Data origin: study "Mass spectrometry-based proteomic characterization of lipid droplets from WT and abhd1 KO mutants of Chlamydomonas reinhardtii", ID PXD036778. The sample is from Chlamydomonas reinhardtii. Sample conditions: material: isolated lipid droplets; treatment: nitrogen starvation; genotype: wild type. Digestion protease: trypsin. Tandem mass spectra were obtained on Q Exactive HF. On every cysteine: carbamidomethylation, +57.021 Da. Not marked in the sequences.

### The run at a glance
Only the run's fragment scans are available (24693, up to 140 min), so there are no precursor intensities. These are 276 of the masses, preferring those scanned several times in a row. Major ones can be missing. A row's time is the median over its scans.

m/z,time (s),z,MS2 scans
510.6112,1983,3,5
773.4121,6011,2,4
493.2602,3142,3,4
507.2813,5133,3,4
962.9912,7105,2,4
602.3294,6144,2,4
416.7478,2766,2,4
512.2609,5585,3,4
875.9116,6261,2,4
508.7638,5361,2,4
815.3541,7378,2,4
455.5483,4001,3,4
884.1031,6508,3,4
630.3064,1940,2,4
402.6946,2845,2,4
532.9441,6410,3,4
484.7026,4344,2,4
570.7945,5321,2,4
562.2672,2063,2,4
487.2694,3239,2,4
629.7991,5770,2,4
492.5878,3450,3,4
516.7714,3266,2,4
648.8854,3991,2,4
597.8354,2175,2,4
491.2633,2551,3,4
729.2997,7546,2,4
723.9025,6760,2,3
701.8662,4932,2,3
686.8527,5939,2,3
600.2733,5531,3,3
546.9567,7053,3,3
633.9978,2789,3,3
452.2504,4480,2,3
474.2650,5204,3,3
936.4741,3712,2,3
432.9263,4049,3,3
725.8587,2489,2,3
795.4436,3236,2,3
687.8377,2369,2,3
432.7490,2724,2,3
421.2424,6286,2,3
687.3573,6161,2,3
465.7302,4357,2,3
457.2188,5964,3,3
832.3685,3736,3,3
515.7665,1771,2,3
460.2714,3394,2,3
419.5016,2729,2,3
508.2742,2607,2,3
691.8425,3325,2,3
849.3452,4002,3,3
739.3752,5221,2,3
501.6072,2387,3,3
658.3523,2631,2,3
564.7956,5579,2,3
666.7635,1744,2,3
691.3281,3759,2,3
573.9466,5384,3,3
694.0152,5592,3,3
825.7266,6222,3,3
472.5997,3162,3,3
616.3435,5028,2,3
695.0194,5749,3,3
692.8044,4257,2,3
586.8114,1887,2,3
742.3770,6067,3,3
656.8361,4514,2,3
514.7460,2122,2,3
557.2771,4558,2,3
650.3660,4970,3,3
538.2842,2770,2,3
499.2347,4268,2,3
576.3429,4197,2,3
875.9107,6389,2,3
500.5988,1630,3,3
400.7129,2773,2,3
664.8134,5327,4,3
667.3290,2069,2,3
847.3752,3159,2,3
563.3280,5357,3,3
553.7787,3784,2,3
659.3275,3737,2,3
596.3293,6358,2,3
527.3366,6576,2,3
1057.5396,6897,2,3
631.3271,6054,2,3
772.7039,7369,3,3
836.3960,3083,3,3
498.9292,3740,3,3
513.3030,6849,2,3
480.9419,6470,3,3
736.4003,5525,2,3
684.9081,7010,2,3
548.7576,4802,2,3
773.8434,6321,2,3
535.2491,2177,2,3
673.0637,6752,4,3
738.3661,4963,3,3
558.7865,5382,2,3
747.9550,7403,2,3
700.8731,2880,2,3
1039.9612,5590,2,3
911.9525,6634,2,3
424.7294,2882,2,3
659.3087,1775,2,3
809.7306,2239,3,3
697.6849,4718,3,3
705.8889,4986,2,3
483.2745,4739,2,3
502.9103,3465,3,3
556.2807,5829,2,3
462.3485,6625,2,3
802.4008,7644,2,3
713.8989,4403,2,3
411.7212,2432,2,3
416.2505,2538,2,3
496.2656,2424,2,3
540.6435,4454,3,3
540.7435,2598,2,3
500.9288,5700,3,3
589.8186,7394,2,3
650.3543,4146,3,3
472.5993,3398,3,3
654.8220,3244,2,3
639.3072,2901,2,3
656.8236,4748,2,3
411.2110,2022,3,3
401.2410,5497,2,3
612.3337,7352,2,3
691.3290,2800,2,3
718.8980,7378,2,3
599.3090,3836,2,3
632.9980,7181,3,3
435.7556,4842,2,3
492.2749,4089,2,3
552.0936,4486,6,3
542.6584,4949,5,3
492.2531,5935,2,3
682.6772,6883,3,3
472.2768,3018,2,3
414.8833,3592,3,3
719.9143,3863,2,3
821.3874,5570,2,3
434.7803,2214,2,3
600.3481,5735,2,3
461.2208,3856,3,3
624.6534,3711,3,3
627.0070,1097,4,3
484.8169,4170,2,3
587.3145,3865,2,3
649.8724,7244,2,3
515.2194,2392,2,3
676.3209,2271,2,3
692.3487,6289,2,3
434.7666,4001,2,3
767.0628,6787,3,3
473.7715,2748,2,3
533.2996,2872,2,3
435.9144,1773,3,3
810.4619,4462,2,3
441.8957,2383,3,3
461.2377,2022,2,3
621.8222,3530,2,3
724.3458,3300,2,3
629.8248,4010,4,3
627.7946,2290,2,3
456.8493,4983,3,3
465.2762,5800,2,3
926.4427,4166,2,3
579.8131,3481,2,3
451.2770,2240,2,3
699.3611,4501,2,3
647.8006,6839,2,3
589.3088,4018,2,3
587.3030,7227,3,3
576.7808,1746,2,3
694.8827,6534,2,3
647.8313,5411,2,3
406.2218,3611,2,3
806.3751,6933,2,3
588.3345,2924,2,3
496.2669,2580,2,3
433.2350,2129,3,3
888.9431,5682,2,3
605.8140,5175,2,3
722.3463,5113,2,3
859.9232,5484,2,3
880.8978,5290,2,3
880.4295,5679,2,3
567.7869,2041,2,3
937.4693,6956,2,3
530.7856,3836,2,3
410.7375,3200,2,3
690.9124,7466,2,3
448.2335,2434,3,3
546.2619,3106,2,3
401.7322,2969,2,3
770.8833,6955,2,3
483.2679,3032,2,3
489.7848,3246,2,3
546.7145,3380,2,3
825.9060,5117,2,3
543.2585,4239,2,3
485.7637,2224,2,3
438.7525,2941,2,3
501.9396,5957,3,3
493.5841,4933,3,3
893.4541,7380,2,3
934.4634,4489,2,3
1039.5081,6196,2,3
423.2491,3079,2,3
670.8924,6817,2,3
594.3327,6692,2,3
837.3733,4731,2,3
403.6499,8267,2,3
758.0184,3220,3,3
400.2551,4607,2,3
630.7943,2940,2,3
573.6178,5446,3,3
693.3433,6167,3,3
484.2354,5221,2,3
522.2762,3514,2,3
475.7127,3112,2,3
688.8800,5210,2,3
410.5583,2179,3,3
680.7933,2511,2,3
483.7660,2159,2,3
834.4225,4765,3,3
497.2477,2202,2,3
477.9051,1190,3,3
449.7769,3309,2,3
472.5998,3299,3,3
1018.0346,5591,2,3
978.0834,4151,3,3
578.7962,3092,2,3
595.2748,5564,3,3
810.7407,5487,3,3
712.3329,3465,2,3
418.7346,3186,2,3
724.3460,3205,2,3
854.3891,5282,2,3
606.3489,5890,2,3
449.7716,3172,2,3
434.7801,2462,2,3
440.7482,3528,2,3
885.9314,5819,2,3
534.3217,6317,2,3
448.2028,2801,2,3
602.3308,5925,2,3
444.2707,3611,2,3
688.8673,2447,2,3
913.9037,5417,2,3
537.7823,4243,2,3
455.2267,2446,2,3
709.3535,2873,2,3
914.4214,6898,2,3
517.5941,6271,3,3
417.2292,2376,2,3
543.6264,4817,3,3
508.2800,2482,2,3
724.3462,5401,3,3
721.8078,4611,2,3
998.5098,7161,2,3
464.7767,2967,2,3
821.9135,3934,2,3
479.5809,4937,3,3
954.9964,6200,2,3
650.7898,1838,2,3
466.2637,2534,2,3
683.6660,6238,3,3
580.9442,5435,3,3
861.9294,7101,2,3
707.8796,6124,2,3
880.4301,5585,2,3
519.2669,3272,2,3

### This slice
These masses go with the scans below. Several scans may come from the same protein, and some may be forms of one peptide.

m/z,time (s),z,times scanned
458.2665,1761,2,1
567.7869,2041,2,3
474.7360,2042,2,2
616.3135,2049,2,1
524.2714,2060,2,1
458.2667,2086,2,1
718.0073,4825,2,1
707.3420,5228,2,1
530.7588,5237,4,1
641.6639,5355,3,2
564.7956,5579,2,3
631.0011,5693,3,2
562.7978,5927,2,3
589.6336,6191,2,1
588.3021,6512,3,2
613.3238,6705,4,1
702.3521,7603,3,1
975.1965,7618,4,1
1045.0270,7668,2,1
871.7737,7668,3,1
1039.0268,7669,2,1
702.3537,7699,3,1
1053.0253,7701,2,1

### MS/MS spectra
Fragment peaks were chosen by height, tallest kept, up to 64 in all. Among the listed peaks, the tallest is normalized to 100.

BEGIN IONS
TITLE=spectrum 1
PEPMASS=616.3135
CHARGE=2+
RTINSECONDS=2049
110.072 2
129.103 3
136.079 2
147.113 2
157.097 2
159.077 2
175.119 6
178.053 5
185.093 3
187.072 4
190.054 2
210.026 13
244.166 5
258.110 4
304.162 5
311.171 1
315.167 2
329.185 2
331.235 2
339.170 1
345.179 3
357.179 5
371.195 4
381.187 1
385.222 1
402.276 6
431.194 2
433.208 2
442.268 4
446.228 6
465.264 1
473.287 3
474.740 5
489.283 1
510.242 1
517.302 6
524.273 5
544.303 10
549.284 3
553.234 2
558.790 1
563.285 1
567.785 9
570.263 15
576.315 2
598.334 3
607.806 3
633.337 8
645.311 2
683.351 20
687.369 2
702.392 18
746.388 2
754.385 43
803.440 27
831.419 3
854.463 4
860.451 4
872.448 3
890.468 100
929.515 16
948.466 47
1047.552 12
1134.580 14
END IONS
Fragment matches:
  110.072 imm(H)
  157.097 a2
  175.119 y1
  185.093 b2
  304.162 y2
  381.187 internal SVGH
  433.208 y3
  446.228 y7(2+)
  474.740 y8(2+)
  524.273 y9(2+)
  549.284 b6
  553.234 y4-NH3
  558.790 y10-H2O(2+)
  567.785 y10(2+)
  570.263 y4
  607.806 precursor-NH3(2+)
  683.351 y5
  754.385 y6
  948.466 y8
  1047.552 y9
  1134.580 y10
Plausible peptides:
#1 PSVGHALHEER (confident, 99%)

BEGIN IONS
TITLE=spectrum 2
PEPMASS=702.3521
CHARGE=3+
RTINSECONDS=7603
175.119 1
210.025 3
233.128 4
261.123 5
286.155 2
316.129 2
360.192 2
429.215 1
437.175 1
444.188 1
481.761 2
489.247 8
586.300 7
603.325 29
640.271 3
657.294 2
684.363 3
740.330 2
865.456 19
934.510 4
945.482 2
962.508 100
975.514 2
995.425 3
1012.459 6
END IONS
Fragment matches:
  175.119 y1
  233.128 internal PY-CO
  261.123 internal PY
  286.155 b2
  316.129 internal WE
  360.192 internal PYV
  429.215 internal PW[Dioxidation]L
  444.188 internal WEQ
  481.761 y7(2+)
  489.247 y3-NH3
  586.300 y4-NH3
  603.325 y4
  640.271 b5-NH3
  657.294 b5
  740.330 b6-H2O
  865.456 y6
  945.482 y7-NH3
  962.508 y7
Plausible peptides:
#1 VWEQNTQGSIPYVPW[Dioxidation]LR (tentative, 40%)

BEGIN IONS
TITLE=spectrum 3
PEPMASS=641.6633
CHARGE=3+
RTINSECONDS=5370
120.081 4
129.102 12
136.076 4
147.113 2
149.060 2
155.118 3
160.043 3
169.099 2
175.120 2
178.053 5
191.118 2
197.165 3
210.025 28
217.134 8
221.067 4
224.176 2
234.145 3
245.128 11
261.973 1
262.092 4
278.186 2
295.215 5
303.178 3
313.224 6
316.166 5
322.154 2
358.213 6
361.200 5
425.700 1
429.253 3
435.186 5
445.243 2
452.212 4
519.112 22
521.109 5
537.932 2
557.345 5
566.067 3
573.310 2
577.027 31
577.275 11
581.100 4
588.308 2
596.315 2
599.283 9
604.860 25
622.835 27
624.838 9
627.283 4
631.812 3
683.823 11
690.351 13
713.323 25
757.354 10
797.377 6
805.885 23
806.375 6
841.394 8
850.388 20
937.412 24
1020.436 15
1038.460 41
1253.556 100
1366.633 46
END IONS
Fragment matches:
  120.081 imm(F)
  129.102 y1-H2O
  147.113 y1
  169.099 internal AP
  217.134 internal PF-CO
  224.176 b2-H2O
  234.145 y2
  245.128 internal PF
  295.215 b3-H2O
  313.224 b3
  316.166 internal APF
  358.213 internal PFL
  425.700 y6(2+)
  429.253 internal LAPF
  435.186 y3-NH3
  445.243 internal PFLS
  452.212 y3
  557.345 b5
  599.283 y4
  627.283 y10(2+)
  683.823 y11(2+)
  713.323 y5
  757.354 y12(2+)
  797.377 y13-NH3(2+)
  805.885 y13(2+)
  841.394 y14(2+)
  850.388 y6
  937.412 y7
  1020.436 y8-H2O
  1038.460 y8
  1253.556 y10
  1366.633 y11
Plausible peptides:
#1 KLAPFLSQTSHNFW[Dioxidation]SK (fairly confident, 90%)

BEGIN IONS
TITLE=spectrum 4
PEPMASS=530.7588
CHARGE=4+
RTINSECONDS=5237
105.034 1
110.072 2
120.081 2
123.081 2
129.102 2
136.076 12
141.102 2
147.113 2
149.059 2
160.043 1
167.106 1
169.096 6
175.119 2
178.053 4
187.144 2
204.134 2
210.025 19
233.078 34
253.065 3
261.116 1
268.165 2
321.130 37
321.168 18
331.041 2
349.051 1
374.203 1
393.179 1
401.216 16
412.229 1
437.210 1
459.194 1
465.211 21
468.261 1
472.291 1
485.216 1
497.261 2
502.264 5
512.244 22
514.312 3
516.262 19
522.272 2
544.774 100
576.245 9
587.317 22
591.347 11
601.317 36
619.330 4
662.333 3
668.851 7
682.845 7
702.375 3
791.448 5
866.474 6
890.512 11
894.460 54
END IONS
Fragment matches:
  110.072 imm(H)
  120.081 imm(F)
  129.102 y1-H2O
  136.076 imm(Y)
  147.113 y1
  204.134 y2
  401.216 b9(3+)
  465.211 y5
  516.262 b7(2+)
  544.774 b8(2+)
  576.245 y6-NH3
  601.317 b9(2+)
  619.330 b4
  682.845 b10(2+)
  894.460 b6
Plausible peptides:
#1 RLWYFQHGLYYQGGM[Oxidation]GK (confident, 99%)

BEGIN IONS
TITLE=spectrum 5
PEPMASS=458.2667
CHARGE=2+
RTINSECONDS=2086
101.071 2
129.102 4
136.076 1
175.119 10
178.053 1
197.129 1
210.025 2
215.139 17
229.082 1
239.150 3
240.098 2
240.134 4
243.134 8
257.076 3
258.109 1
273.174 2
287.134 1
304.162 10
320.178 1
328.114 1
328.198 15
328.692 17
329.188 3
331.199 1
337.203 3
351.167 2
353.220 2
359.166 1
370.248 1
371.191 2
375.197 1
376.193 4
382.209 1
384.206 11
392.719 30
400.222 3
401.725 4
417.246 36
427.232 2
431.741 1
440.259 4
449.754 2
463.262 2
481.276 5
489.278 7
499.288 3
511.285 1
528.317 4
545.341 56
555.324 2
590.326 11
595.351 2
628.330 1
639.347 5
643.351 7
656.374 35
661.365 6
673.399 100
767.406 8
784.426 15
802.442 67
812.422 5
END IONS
Fragment matches:
  101.071 imm(Q)
  175.119 y1
  215.139 a2
  240.098 internal EQ-H2O
  243.134 b2
  258.109 internal EQ
  273.174 y4(2+)
  287.134 y2-NH3
  304.162 y2
  328.198 y5-H2O(2+)
  328.692 y5-NH3(2+)
  337.203 y5(2+)
  370.248 internal QKL
  371.191 b3
  392.719 y6-H2O(2+)
  400.222 y3-NH3
  401.725 y6(2+)
  417.246 y3
  449.754 precursor-NH3(2+)
  481.276 b4-H2O
  499.288 b4
  528.317 y4-NH3
  545.341 y4
  656.374 y5-NH3
  673.399 y5
  784.426 y6-H2O
  802.442 y6
Plausible peptides:
#1 LEQKLER (confident, 99%)

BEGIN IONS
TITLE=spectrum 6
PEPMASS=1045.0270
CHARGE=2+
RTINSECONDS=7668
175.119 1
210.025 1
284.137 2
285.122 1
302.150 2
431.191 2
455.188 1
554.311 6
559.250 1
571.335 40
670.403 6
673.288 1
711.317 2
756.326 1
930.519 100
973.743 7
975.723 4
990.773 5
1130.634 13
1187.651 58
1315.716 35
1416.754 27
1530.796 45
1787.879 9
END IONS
Fragment matches:
  175.119 y1
  284.137 b2-H2O
  302.150 b2
  431.191 b3
  554.311 y4-NH3
  559.250 b4
  571.335 y4
  670.403 y5
  673.288 b5
  756.326 b6-H2O
  930.519 y7
  1130.634 y9
  1187.651 y10
  1315.716 y11
  1416.754 y12
  1530.796 y13
  1787.879 y15
Plausible peptides:
#1 VW[Oxidation]EQNTQGSIPYVPWLR (leaning, 75%)

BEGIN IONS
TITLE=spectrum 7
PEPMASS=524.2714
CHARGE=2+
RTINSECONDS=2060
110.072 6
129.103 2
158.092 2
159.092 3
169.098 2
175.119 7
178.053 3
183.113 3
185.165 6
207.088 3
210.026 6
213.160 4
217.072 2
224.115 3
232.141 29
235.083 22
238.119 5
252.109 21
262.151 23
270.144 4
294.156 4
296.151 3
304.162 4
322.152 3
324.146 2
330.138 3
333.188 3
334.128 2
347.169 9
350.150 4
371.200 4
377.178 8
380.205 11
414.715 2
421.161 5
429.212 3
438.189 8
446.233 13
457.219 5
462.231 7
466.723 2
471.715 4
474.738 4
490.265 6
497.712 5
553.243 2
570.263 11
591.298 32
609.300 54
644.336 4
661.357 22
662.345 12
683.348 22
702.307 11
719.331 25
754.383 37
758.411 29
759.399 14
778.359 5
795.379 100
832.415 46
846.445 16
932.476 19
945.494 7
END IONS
Compared with scan 1, the neutral mass is about 184.08 Da lighter. Shared peaks include that scan's y1, y2, y4, y5, y6 and y8(2+).
Fragment matches:
  110.072 imm(H)
  129.103 a2
  158.092 y1-NH3
  175.119 y1
  294.156 b3
  304.162 y2
  474.738 y8(2+)
  553.243 y4-NH3
  570.263 y4
  683.348 y5
  754.383 y6
Plausible peptides:
#1 VGHALHEER (confident, 99%)

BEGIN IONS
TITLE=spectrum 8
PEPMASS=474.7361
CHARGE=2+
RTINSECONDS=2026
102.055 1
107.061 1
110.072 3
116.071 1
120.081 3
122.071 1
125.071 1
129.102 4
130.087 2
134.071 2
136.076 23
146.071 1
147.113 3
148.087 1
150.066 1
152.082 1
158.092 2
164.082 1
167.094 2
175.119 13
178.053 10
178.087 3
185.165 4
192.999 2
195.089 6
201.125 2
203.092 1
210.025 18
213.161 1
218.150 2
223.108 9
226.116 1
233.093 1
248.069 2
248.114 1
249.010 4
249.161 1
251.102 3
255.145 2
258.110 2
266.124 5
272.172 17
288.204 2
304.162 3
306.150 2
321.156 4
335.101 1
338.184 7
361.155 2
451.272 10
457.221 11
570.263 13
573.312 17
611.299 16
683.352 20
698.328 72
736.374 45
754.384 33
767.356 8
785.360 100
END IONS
Against scan 7, the neutral mass is about 99.07 Da lighter. Shared peaks include that scan's y1, y2, y4, y5 and y6. Moved by the same mass: that scan's b3 to 195.089 (b2 here).
Fragment matches:
  102.055 imm(E)
  110.072 imm(H)
  158.092 y1-NH3
  167.094 a2
  175.119 y1
  195.089 b2
  248.114 b3-H2O
  266.124 b3
  304.162 y2
  570.263 y4
  683.352 y5
  736.374 y6-H2O
  754.384 y6
Plausible peptides:
#1 GHALHEER (fairly confident, 95%)

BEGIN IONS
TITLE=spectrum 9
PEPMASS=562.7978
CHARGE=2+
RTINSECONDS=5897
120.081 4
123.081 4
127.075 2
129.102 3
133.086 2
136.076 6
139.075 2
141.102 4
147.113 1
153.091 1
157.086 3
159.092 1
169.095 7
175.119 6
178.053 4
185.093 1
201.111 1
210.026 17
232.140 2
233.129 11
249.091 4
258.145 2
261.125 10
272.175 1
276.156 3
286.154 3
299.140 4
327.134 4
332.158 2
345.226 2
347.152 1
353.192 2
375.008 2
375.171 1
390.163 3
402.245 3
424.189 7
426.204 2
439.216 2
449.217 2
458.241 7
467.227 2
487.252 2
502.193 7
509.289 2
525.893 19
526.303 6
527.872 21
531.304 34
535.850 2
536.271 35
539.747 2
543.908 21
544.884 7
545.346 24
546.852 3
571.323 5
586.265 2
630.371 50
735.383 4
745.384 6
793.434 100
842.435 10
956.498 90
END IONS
Fragment matches:
  136.076 imm(Y)
  141.102 a2
  159.092 imm(W)
  169.095 b2
  175.119 y1
  232.140 y2
  233.129 internal PY-CO
  261.125 internal PY
  286.154 internal VW
  299.140 internal YY-CO
  327.134 internal YY
  332.158 b3
  345.226 y3
  424.189 internal PYY
  426.204 internal YYV
  449.217 internal YVW
  531.304 y4
  630.371 y5
  793.434 y6
  956.498 y7
Plausible peptides:
#1 APYYVWIGR (confident, 99%)

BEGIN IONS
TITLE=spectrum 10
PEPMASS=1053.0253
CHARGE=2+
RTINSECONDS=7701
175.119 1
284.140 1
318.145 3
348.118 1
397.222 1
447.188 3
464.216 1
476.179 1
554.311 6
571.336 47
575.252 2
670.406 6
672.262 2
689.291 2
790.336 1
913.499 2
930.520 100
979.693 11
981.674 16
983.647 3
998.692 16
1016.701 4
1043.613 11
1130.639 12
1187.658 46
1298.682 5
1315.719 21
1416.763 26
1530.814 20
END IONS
Fragment matches:
  175.119 y1
  284.140 internal PW
  318.145 b2
  348.118 internal W[Dioxidation]E
  397.222 internal PWL
  447.188 b3
  476.179 internal W[Dioxidation]EQ
  554.311 y4-NH3
  571.336 y4
  575.252 b4
  670.406 y5
  672.262 b5-NH3
  689.291 b5
  790.336 b6
  913.499 y7-NH3
  930.520 y7
  1043.613 y8
  1130.639 y9
  1187.658 y10
  1298.682 y11-NH3
  1315.719 y11
  1416.763 y12
  1530.814 y13
Plausible peptides:
#1 VW[Dioxidation]EQNTQGSIPYVPWLR (fairly confident, 90%)

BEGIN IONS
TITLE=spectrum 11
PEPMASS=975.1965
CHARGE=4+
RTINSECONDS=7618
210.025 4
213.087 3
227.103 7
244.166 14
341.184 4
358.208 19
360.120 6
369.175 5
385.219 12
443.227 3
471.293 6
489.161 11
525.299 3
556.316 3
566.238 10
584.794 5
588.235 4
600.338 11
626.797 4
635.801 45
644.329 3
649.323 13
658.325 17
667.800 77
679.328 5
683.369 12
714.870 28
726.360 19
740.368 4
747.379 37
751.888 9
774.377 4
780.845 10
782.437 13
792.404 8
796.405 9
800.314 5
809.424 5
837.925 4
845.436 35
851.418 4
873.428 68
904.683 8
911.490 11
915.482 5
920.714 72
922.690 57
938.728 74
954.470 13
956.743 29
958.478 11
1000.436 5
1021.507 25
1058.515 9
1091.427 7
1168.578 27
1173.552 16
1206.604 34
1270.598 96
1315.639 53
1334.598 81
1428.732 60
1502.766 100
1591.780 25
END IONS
Fragment matches:
  213.087 internal DP
  227.103 internal PE
  244.166 y2
  341.184 y3-NH3
  358.208 y3
  385.219 b3
  443.227 internal FPPT
  471.293 y4
  556.316 internal PPTFL
  584.794 b10(2+)
  600.338 y5
  649.323 b11-H2O(2+)
  658.325 b11(2+)
  667.800 y11(2+)
  714.870 b12(2+)
  726.360 b6
  780.845 y13(2+)
  796.405 b13(2+)
  809.424 b7-CH4SO
  837.925 b14-H2O(2+)
  845.436 a7
  873.428 b7
  954.470 b16(2+)
  1168.578 b10
  1315.639 b11
  1334.598 y11
  1428.732 b12
  1591.780 b13
Plausible peptides:
#1 VERPPM[Oxidation]FPPTFLYTQSWEDPEPDM[Dioxidation]EVMEINPK (doubtful, 20%)
#2 VERPPM[Oxidation]FPPTFLYTQSWEDPEPDMEVM[Dioxidation]EINPK (doubtful, 20%)
The fragments leave the site open.

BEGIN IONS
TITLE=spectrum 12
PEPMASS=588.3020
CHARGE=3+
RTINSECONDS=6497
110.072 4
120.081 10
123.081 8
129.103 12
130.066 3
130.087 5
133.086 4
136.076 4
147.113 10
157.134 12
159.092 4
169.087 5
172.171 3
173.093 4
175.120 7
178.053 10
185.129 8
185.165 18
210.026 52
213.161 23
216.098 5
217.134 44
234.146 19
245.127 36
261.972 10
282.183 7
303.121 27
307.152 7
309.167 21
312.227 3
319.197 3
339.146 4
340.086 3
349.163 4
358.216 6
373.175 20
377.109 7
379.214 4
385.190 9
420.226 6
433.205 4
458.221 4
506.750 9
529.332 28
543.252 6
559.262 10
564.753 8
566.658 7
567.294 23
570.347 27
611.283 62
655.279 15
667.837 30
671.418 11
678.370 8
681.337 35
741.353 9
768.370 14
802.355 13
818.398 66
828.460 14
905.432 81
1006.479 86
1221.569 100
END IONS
Fragment matches:
  110.072 imm(H)
  120.081 imm(F)
  129.103 y1-H2O
  130.087 y1-NH3
  147.113 y1
  157.134 a2
  159.092 imm(W)
  185.129 b2
  216.098 internal SQ
  217.134 internal PF-CO
  234.146 y2
  245.127 internal PF
  282.183 b3
  358.216 internal PFL
  420.226 y3
  559.262 y9-NH3(2+)
  567.294 y4
  611.283 y10(2+)
  667.837 y11(2+)
  681.337 y5
  818.398 y6
  905.432 y7
  1006.479 y8
  1221.569 y10
Plausible peptides:
#1 LAPFLSQTSHNFWSK (confident, 99%)

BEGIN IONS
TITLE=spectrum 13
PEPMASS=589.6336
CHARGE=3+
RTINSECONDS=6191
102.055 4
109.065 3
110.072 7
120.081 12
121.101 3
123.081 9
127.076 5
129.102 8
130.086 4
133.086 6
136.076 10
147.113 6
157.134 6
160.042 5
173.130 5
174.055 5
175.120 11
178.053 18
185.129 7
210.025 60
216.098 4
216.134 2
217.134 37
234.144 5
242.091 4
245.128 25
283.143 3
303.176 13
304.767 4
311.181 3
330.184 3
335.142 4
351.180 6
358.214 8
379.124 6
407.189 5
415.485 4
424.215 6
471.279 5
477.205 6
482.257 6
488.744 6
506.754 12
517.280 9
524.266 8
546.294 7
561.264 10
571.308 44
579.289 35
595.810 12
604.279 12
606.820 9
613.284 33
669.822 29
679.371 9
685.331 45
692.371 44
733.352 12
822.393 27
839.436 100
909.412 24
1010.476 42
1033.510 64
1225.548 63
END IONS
Relative to scan 12, this peptide measures about 3.99 Da heavier. The peaks in common include scan 12's b2, y1 and y2. Shifted by that mass: that scan's y3 to 424.215, y5 to 685.331, y6 to 822.393, y7 to 909.412, y8 to 1010.476.
Fragment matches:
  110.072 imm(H)
  120.081 imm(F)
  129.102 y1-H2O
  130.086 y1-NH3
  147.113 y1
  157.134 a2
  185.129 b2
  216.134 y2-H2O
  234.144 y2
  358.214 internal PFL
  407.189 y3-NH3
  424.215 y3
  561.264 y9-NH3(2+)
  604.279 y10-H2O(2+)
  613.284 y10(2+)
  669.822 y11(2+)
  685.331 y5
  822.393 y6
  909.412 y7
  1010.476 y8
  1225.548 y10
Plausible peptides:
#1 LAPFLSQTSHNFW[Trp->Kynurenin]SK (fairly confident, 90%)

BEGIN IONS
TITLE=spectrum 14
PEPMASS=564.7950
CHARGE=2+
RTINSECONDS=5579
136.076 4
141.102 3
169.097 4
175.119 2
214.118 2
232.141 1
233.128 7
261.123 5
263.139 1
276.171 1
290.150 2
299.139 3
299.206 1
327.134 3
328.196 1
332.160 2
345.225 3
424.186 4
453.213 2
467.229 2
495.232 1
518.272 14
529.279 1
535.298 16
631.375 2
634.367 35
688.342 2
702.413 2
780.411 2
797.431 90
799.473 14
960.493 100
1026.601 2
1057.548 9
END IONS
Against scan 9, this peptide measures about 3.99 Da heavier. Recurring here: scan 9's b2, b3, y1, y2 and y3. Moved by the same mass: scan 9's y4 to 535.298, y5 to 634.367, y6 to 797.431, y7 to 960.493.
Fragment matches:
  136.076 imm(Y)
  141.102 a2
  169.097 b2
  175.119 y1
  232.141 y2
  233.128 internal PY-CO
  261.123 internal PY
  263.139 internal YV
  290.150 internal VW[Trp->Kynurenin]
  299.139 internal YY-CO
  327.134 internal YY
  328.196 y3-NH3
  332.160 b3
  345.225 y3
  424.186 internal PYY
  453.213 internal YVW[Trp->Kynurenin]
  518.272 y4-NH3
  529.279 y8(2+)
  535.298 y4
  634.367 y5
  780.411 y6-NH3
  797.431 y6
  960.493 y7
  1057.548 y8
Plausible peptides:
#1 APYYVW[Trp->Kynurenin]IGR (fairly confident, 90%)

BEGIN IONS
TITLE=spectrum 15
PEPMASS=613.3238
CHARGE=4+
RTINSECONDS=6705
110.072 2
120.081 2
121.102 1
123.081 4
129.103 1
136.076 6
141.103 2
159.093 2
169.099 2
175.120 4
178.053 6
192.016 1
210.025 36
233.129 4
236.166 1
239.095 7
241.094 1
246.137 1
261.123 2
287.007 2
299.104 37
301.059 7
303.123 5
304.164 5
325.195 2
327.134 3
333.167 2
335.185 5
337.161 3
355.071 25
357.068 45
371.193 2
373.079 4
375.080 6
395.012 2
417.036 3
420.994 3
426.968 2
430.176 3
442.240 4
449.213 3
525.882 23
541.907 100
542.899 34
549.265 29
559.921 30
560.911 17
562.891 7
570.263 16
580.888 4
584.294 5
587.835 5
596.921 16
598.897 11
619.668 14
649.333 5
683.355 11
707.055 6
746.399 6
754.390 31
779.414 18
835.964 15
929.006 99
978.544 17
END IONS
Compared with scan 1, the neutral mass is about 1218.65 Da heavier. Shared peaks include that scan's y1, y2, y4, y5 and y6.
Fragment matches:
  110.072 imm(H)
  136.076 imm(Y)
  141.103 a2
  159.093 imm(W)
  169.099 b2
  175.120 y1
  304.164 y2
  333.167 y5-H2O(2+)
  570.263 y4
  619.668 y16(3+)
  683.355 y5
  707.055 y18(3+)
  754.390 y6
  779.414 y14(2+)
  835.964 y15(2+)
  929.006 y16(2+)
  978.544 y17(2+)
Plausible peptides:
#1 APYYVWIGRLPSVGHALHEER (confident, 99%)

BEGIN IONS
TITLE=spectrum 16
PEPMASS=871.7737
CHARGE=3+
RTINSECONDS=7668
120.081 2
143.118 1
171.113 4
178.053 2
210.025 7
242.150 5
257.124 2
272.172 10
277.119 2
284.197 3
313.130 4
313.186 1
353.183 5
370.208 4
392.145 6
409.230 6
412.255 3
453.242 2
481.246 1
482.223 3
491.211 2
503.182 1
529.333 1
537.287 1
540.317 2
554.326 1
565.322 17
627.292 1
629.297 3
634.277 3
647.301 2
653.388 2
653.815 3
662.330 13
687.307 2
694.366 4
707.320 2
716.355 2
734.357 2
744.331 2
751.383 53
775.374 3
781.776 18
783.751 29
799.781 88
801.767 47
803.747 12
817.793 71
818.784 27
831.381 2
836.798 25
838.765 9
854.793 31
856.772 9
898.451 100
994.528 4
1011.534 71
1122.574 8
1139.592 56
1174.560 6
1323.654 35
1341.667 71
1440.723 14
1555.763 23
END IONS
Fragment matches:
  120.081 imm(F)
  143.118 a2
  171.113 b2
  242.150 internal IQ
  257.124 internal QQ
  272.172 y2
  277.119 internal EF
  284.197 b3
  313.186 internal AIQ
  370.208 internal IQQ
  392.145 internal FED
  409.230 y3
  412.255 b4
  491.211 internal FEDV
  540.317 b5
  565.322 y5
  662.330 y11-H2O(2+)
  694.366 y6
  734.357 y7-NH3
  751.383 y7
  898.451 y8
  1011.534 y9
  1122.574 y10-NH3
  1139.592 y10
  1323.654 y11-H2O
  1341.667 y11
  1440.723 y12
  1555.763 y13
Plausible peptides:
#1 VAIQQLEFEDVW[Oxidation]QLFGEGVHPR (fairly confident, 90%)

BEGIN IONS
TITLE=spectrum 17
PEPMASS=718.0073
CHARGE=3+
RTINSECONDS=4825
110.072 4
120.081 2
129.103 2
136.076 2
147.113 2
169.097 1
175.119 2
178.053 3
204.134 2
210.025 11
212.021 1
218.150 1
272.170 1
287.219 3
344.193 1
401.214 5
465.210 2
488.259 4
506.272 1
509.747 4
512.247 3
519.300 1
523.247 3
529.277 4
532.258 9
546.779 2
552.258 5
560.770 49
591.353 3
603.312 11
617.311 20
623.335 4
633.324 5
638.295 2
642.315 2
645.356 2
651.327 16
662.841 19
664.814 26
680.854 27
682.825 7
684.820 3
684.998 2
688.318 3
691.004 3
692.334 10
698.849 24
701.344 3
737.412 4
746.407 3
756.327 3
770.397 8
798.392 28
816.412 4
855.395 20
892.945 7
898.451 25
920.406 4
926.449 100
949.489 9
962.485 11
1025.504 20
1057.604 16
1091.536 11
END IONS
Against scan 4, this peptide measures about 31.99 Da heavier. Recurring here: scan 4's y1, y2 and y5. Moved by the same mass, divided by the ion's charge: scan 4's b4 to 651.327, b6 to 926.449, b7(2+) to 532.258, b8(2+) to 560.770, b9(2+) to 617.311.
Fragment matches:
  110.072 imm(H)
  120.081 imm(F)
  129.103 y1-H2O
  136.076 imm(Y)
  147.113 y1
  204.134 y2
  344.193 y4-CH4SO
  401.214 y5-CH4SO
  465.210 y5
  488.259 b3
  523.247 b7-H2O(2+)
  532.258 b7(2+)
  552.258 b8-NH3(2+)
  560.770 b8(2+)
  617.311 b9(2+)
  651.327 b4
  692.334 y7-CH4SO
  698.849 b10(2+)
  756.327 y7
  770.397 a5
  798.392 b5
  855.395 y8-CH4SO
  898.451 a6
  926.449 b6
  1025.504 y10-CH4SO
Plausible peptides:
#1 RLW[Dioxidation]YFQHGLYYQGGM[Oxidation]GK (fairly confident, 85%)

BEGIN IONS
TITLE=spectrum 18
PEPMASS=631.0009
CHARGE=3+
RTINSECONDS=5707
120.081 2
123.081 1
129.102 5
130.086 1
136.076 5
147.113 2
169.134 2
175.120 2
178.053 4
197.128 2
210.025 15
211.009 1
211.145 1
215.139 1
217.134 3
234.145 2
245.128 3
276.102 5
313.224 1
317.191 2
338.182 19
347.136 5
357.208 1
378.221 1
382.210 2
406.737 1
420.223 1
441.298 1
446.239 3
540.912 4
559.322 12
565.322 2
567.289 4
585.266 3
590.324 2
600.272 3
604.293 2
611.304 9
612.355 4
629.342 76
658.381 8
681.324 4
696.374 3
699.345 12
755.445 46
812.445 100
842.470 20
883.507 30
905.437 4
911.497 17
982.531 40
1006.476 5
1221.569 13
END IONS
Relative to scan 3, the neutral mass is about 31.99 Da lighter. Shared peaks include scan 3's b3, y1 and y2. Moved by the same mass: that scan's y3 to 420.223, y4 to 567.289, y5 to 681.324, y7 to 905.437, y8 to 1006.476.
Fragment matches:
  120.081 imm(F)
  129.102 y1-H2O
  130.086 y1-NH3
  147.113 y1
  197.128 b4-NH3(2+)
  234.145 y2
  313.224 b3
  420.223 y3
  567.289 y4
  681.324 y5
  905.437 y7
  1006.476 y8
  1221.569 y10
Plausible peptides:
#1 KLAPFLSQTSHNFWSK (fairly confident, 90%)

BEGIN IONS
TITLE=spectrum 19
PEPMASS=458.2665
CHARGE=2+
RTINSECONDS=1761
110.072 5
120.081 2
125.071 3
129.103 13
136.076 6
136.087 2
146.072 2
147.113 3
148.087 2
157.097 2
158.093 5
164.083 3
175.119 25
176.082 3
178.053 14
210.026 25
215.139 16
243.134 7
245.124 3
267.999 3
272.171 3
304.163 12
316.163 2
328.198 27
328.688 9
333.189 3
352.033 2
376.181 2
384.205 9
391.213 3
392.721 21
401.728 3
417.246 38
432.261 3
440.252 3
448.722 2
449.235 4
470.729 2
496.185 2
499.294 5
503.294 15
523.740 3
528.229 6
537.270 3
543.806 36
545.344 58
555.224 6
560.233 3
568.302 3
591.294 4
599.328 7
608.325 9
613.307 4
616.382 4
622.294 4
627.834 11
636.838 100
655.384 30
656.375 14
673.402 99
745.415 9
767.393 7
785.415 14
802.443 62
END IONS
Same precursor as scan 5, but 5 min earlier. Shared peaks include that scan's b4, y1, y2, y3, y4, y5, y6 and y6(2+).
Fragment matches:
  158.093 y1-NH3
  175.119 y1
  215.139 a2
  243.134 b2
  304.163 y2
  328.198 y5-H2O(2+)
  328.688 y5-NH3(2+)
  392.721 y6-H2O(2+)
  401.728 y6(2+)
  417.246 y3
  499.294 b4
  545.344 y4
  655.384 y5-H2O
  656.375 y5-NH3
  673.402 y5
  785.415 y6-NH3
  802.443 y6
Plausible peptides:
#1 LEQKLER (confident, 99%)

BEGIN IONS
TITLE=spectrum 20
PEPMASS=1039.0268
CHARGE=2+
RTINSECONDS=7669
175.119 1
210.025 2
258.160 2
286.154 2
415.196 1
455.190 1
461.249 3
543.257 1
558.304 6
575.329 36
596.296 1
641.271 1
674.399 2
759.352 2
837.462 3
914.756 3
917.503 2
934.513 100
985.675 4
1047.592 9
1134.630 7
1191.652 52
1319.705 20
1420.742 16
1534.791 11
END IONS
Fragment matches:
  175.119 y1
  258.160 a2
  286.154 b2
  415.196 b3
  461.249 y3-NH3
  543.257 b4
  558.304 y4-NH3
  575.329 y4
  674.399 y5
  837.462 y6
  934.513 y7
  1047.592 y8
  1134.630 y9
  1191.652 y10
  1319.705 y11
  1420.742 y12
  1534.791 y13
Plausible peptides:
#1 VWEQNTQGSIPYVPW[Trp->Kynurenin]LR (fairly confident, 85%)

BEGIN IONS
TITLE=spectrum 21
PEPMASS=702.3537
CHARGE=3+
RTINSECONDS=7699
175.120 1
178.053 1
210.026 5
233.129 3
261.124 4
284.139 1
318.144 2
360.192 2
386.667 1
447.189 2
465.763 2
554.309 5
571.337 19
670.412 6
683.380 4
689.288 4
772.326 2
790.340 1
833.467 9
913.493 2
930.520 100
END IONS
The same neutral mass as scan 10, in a different charge state and at about the same time. Recurring here: that scan's b2, b3, b5, b6, y1, y4, y5 and y7.
Fragment matches:
  175.120 y1
  233.129 internal PY-CO
  261.124 internal PY
  284.139 internal PW
  318.144 b2
  360.192 internal PYV
  447.189 b3
  465.763 y7(2+)
  554.309 y4-NH3
  571.337 y4
  670.412 y5
  689.288 b5
  772.326 b6-H2O
  790.340 b6
  833.467 y6
  913.493 y7-NH3
  930.520 y7
Plausible peptides:
#1 VW[Dioxidation]EQNTQGSIPYVPWLR (fairly confident, 90%)

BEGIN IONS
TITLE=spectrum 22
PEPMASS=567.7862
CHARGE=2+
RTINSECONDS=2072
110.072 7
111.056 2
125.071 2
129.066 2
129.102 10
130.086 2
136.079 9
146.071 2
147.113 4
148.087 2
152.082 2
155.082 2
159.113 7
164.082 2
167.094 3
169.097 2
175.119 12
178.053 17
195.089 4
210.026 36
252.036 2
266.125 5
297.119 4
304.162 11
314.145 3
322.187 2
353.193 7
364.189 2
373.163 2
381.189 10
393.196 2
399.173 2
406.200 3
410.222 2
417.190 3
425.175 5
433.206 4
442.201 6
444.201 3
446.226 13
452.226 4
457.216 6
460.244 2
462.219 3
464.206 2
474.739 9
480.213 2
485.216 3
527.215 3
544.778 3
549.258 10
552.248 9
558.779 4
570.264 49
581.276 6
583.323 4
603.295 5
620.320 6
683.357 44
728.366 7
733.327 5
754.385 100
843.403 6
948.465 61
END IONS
Against scan 7, the neutral mass is about 87.03 Da heavier. Recurring here: scan 7's y1, y2, y4, y6 and y8(2+). Shifted by that mass: scan 7's b3 to 381.189 (b4 here).
Fragment matches:
  110.072 imm(H)
  159.113 a2
  167.094 internal GH-CO
  169.097 b2-H2O
  175.119 y1
  195.089 internal GH
  266.125 internal GHA
  304.162 y2
  322.187 internal HAL
  353.193 a4
  381.189 b4
  433.206 y3
  446.226 y7(2+)
  452.226 b5
  474.739 y8(2+)
  552.248 y4-H2O
  558.779 precursor-H2O(2+)
  570.264 y4
  754.385 y6
  948.465 y8
Plausible peptides:
#1 SVGHALHEER (confident, 99%)

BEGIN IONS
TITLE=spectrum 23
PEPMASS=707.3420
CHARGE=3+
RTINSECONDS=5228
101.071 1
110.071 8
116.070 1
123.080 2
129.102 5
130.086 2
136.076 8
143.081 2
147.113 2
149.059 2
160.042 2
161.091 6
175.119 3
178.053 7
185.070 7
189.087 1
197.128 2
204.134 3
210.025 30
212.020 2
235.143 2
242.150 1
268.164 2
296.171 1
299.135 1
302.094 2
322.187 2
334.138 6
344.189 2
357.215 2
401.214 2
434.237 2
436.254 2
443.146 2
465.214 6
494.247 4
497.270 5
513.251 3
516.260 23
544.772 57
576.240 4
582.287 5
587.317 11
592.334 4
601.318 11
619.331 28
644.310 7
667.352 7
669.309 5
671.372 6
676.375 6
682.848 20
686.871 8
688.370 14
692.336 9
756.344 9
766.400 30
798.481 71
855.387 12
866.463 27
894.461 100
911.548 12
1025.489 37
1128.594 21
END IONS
Same neutral mass as scan 4, in a different charge state and at about the same time. The peaks in common include that scan's b6, b7(2+), b8(2+), b9(2+), b10(2+), y1, y2 and y5.
Fragment matches:
  101.071 imm(Q)
  110.071 imm(H)
  129.102 y1-H2O
  130.086 y1-NH3
  136.076 imm(Y)
  147.113 y1
  204.134 y2
  334.138 y3-NH3
  344.189 y4-CH4SO
  401.214 y5-CH4SO
  465.214 y5
  516.260 b7(2+)
  544.772 b8(2+)
  576.240 y6-NH3
  601.318 b9(2+)
  619.331 b4
  669.309 y12-NH3(2+)
  682.848 b10(2+)
  692.336 y7-CH4SO
  756.344 y7
  766.400 b5
  866.463 a6
  894.461 b6
Plausible peptides:
#1 RLWYFQHGLYYQGGM[Oxidation]GK (confident, 99%)

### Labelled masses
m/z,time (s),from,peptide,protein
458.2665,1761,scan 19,LEQKLER,BTA1
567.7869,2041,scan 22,SVGHALHEER,BTA1
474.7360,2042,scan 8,GHALHEER,BTA1
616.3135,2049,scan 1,PSVGHALHEER,BTA1
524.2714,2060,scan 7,VGHALHEER,BTA1
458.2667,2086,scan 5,LEQKLER,BTA1
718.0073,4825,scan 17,RLW[Dioxidation]YFQHGLYYQGGM[Oxidation]GK,BTA1
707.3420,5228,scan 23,RLWYFQHGLYYQGGM[Oxidation]GK,BTA1
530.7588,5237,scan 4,RLWYFQHGLYYQGGM[Oxidation]GK,BTA1
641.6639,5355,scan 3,KLAPFLSQTSHNFW[Dioxidation]SK,BTA1
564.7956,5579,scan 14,APYYVW[Trp->Kynurenin]IGR,BTA1
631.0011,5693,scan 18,KLAPFLSQTSHNFWSK,BTA1
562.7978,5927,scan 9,APYYVWIGR,BTA1
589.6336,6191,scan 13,LAPFLSQTSHNFW[Trp->Kynurenin]SK,BTA1
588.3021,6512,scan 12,LAPFLSQTSHNFWSK,BTA1
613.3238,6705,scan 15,APYYVWIGRLPSVGHALHEER,BTA1
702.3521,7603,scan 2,VWEQNTQGSIPYVPW[Dioxidation]LR (only a guess),"BTA1, if the peptide is right"
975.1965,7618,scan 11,VERPPM[Oxidation]FPPTFLYTQSWEDPEPDM[Dioxidation]EVMEINPK (only a guess),"BTA1, if the peptide is right"
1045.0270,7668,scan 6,VW[Oxidation]EQNTQGSIPYVPWLR (uncertain),"BTA1, if the peptide is right"
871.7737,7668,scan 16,VAIQQLEFEDVW[Oxidation]QLFGEGVHPR,BTA1
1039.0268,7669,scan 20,VWEQNTQGSIPYVPW[Trp->Kynurenin]LR,BTA1
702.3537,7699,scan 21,VW[Dioxidation]EQNTQGSIPYVPWLR,BTA1
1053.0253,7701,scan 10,VW[Dioxidation]EQNTQGSIPYVPWLR,BTA1

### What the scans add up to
- Scans 1, 3, 4, 5, 7, 8, 9, 10, 12, 13, 14, 15, 16, 17, 18, 19, 20, 21, 22 and 23: 12 peptides of Betaine lipid synthase (BTA1, Q6DN05). These scans cover residues 237-281, 355-376 and 384-416 of its 666 residues. Scans 2, 6 and 11 may belong here too.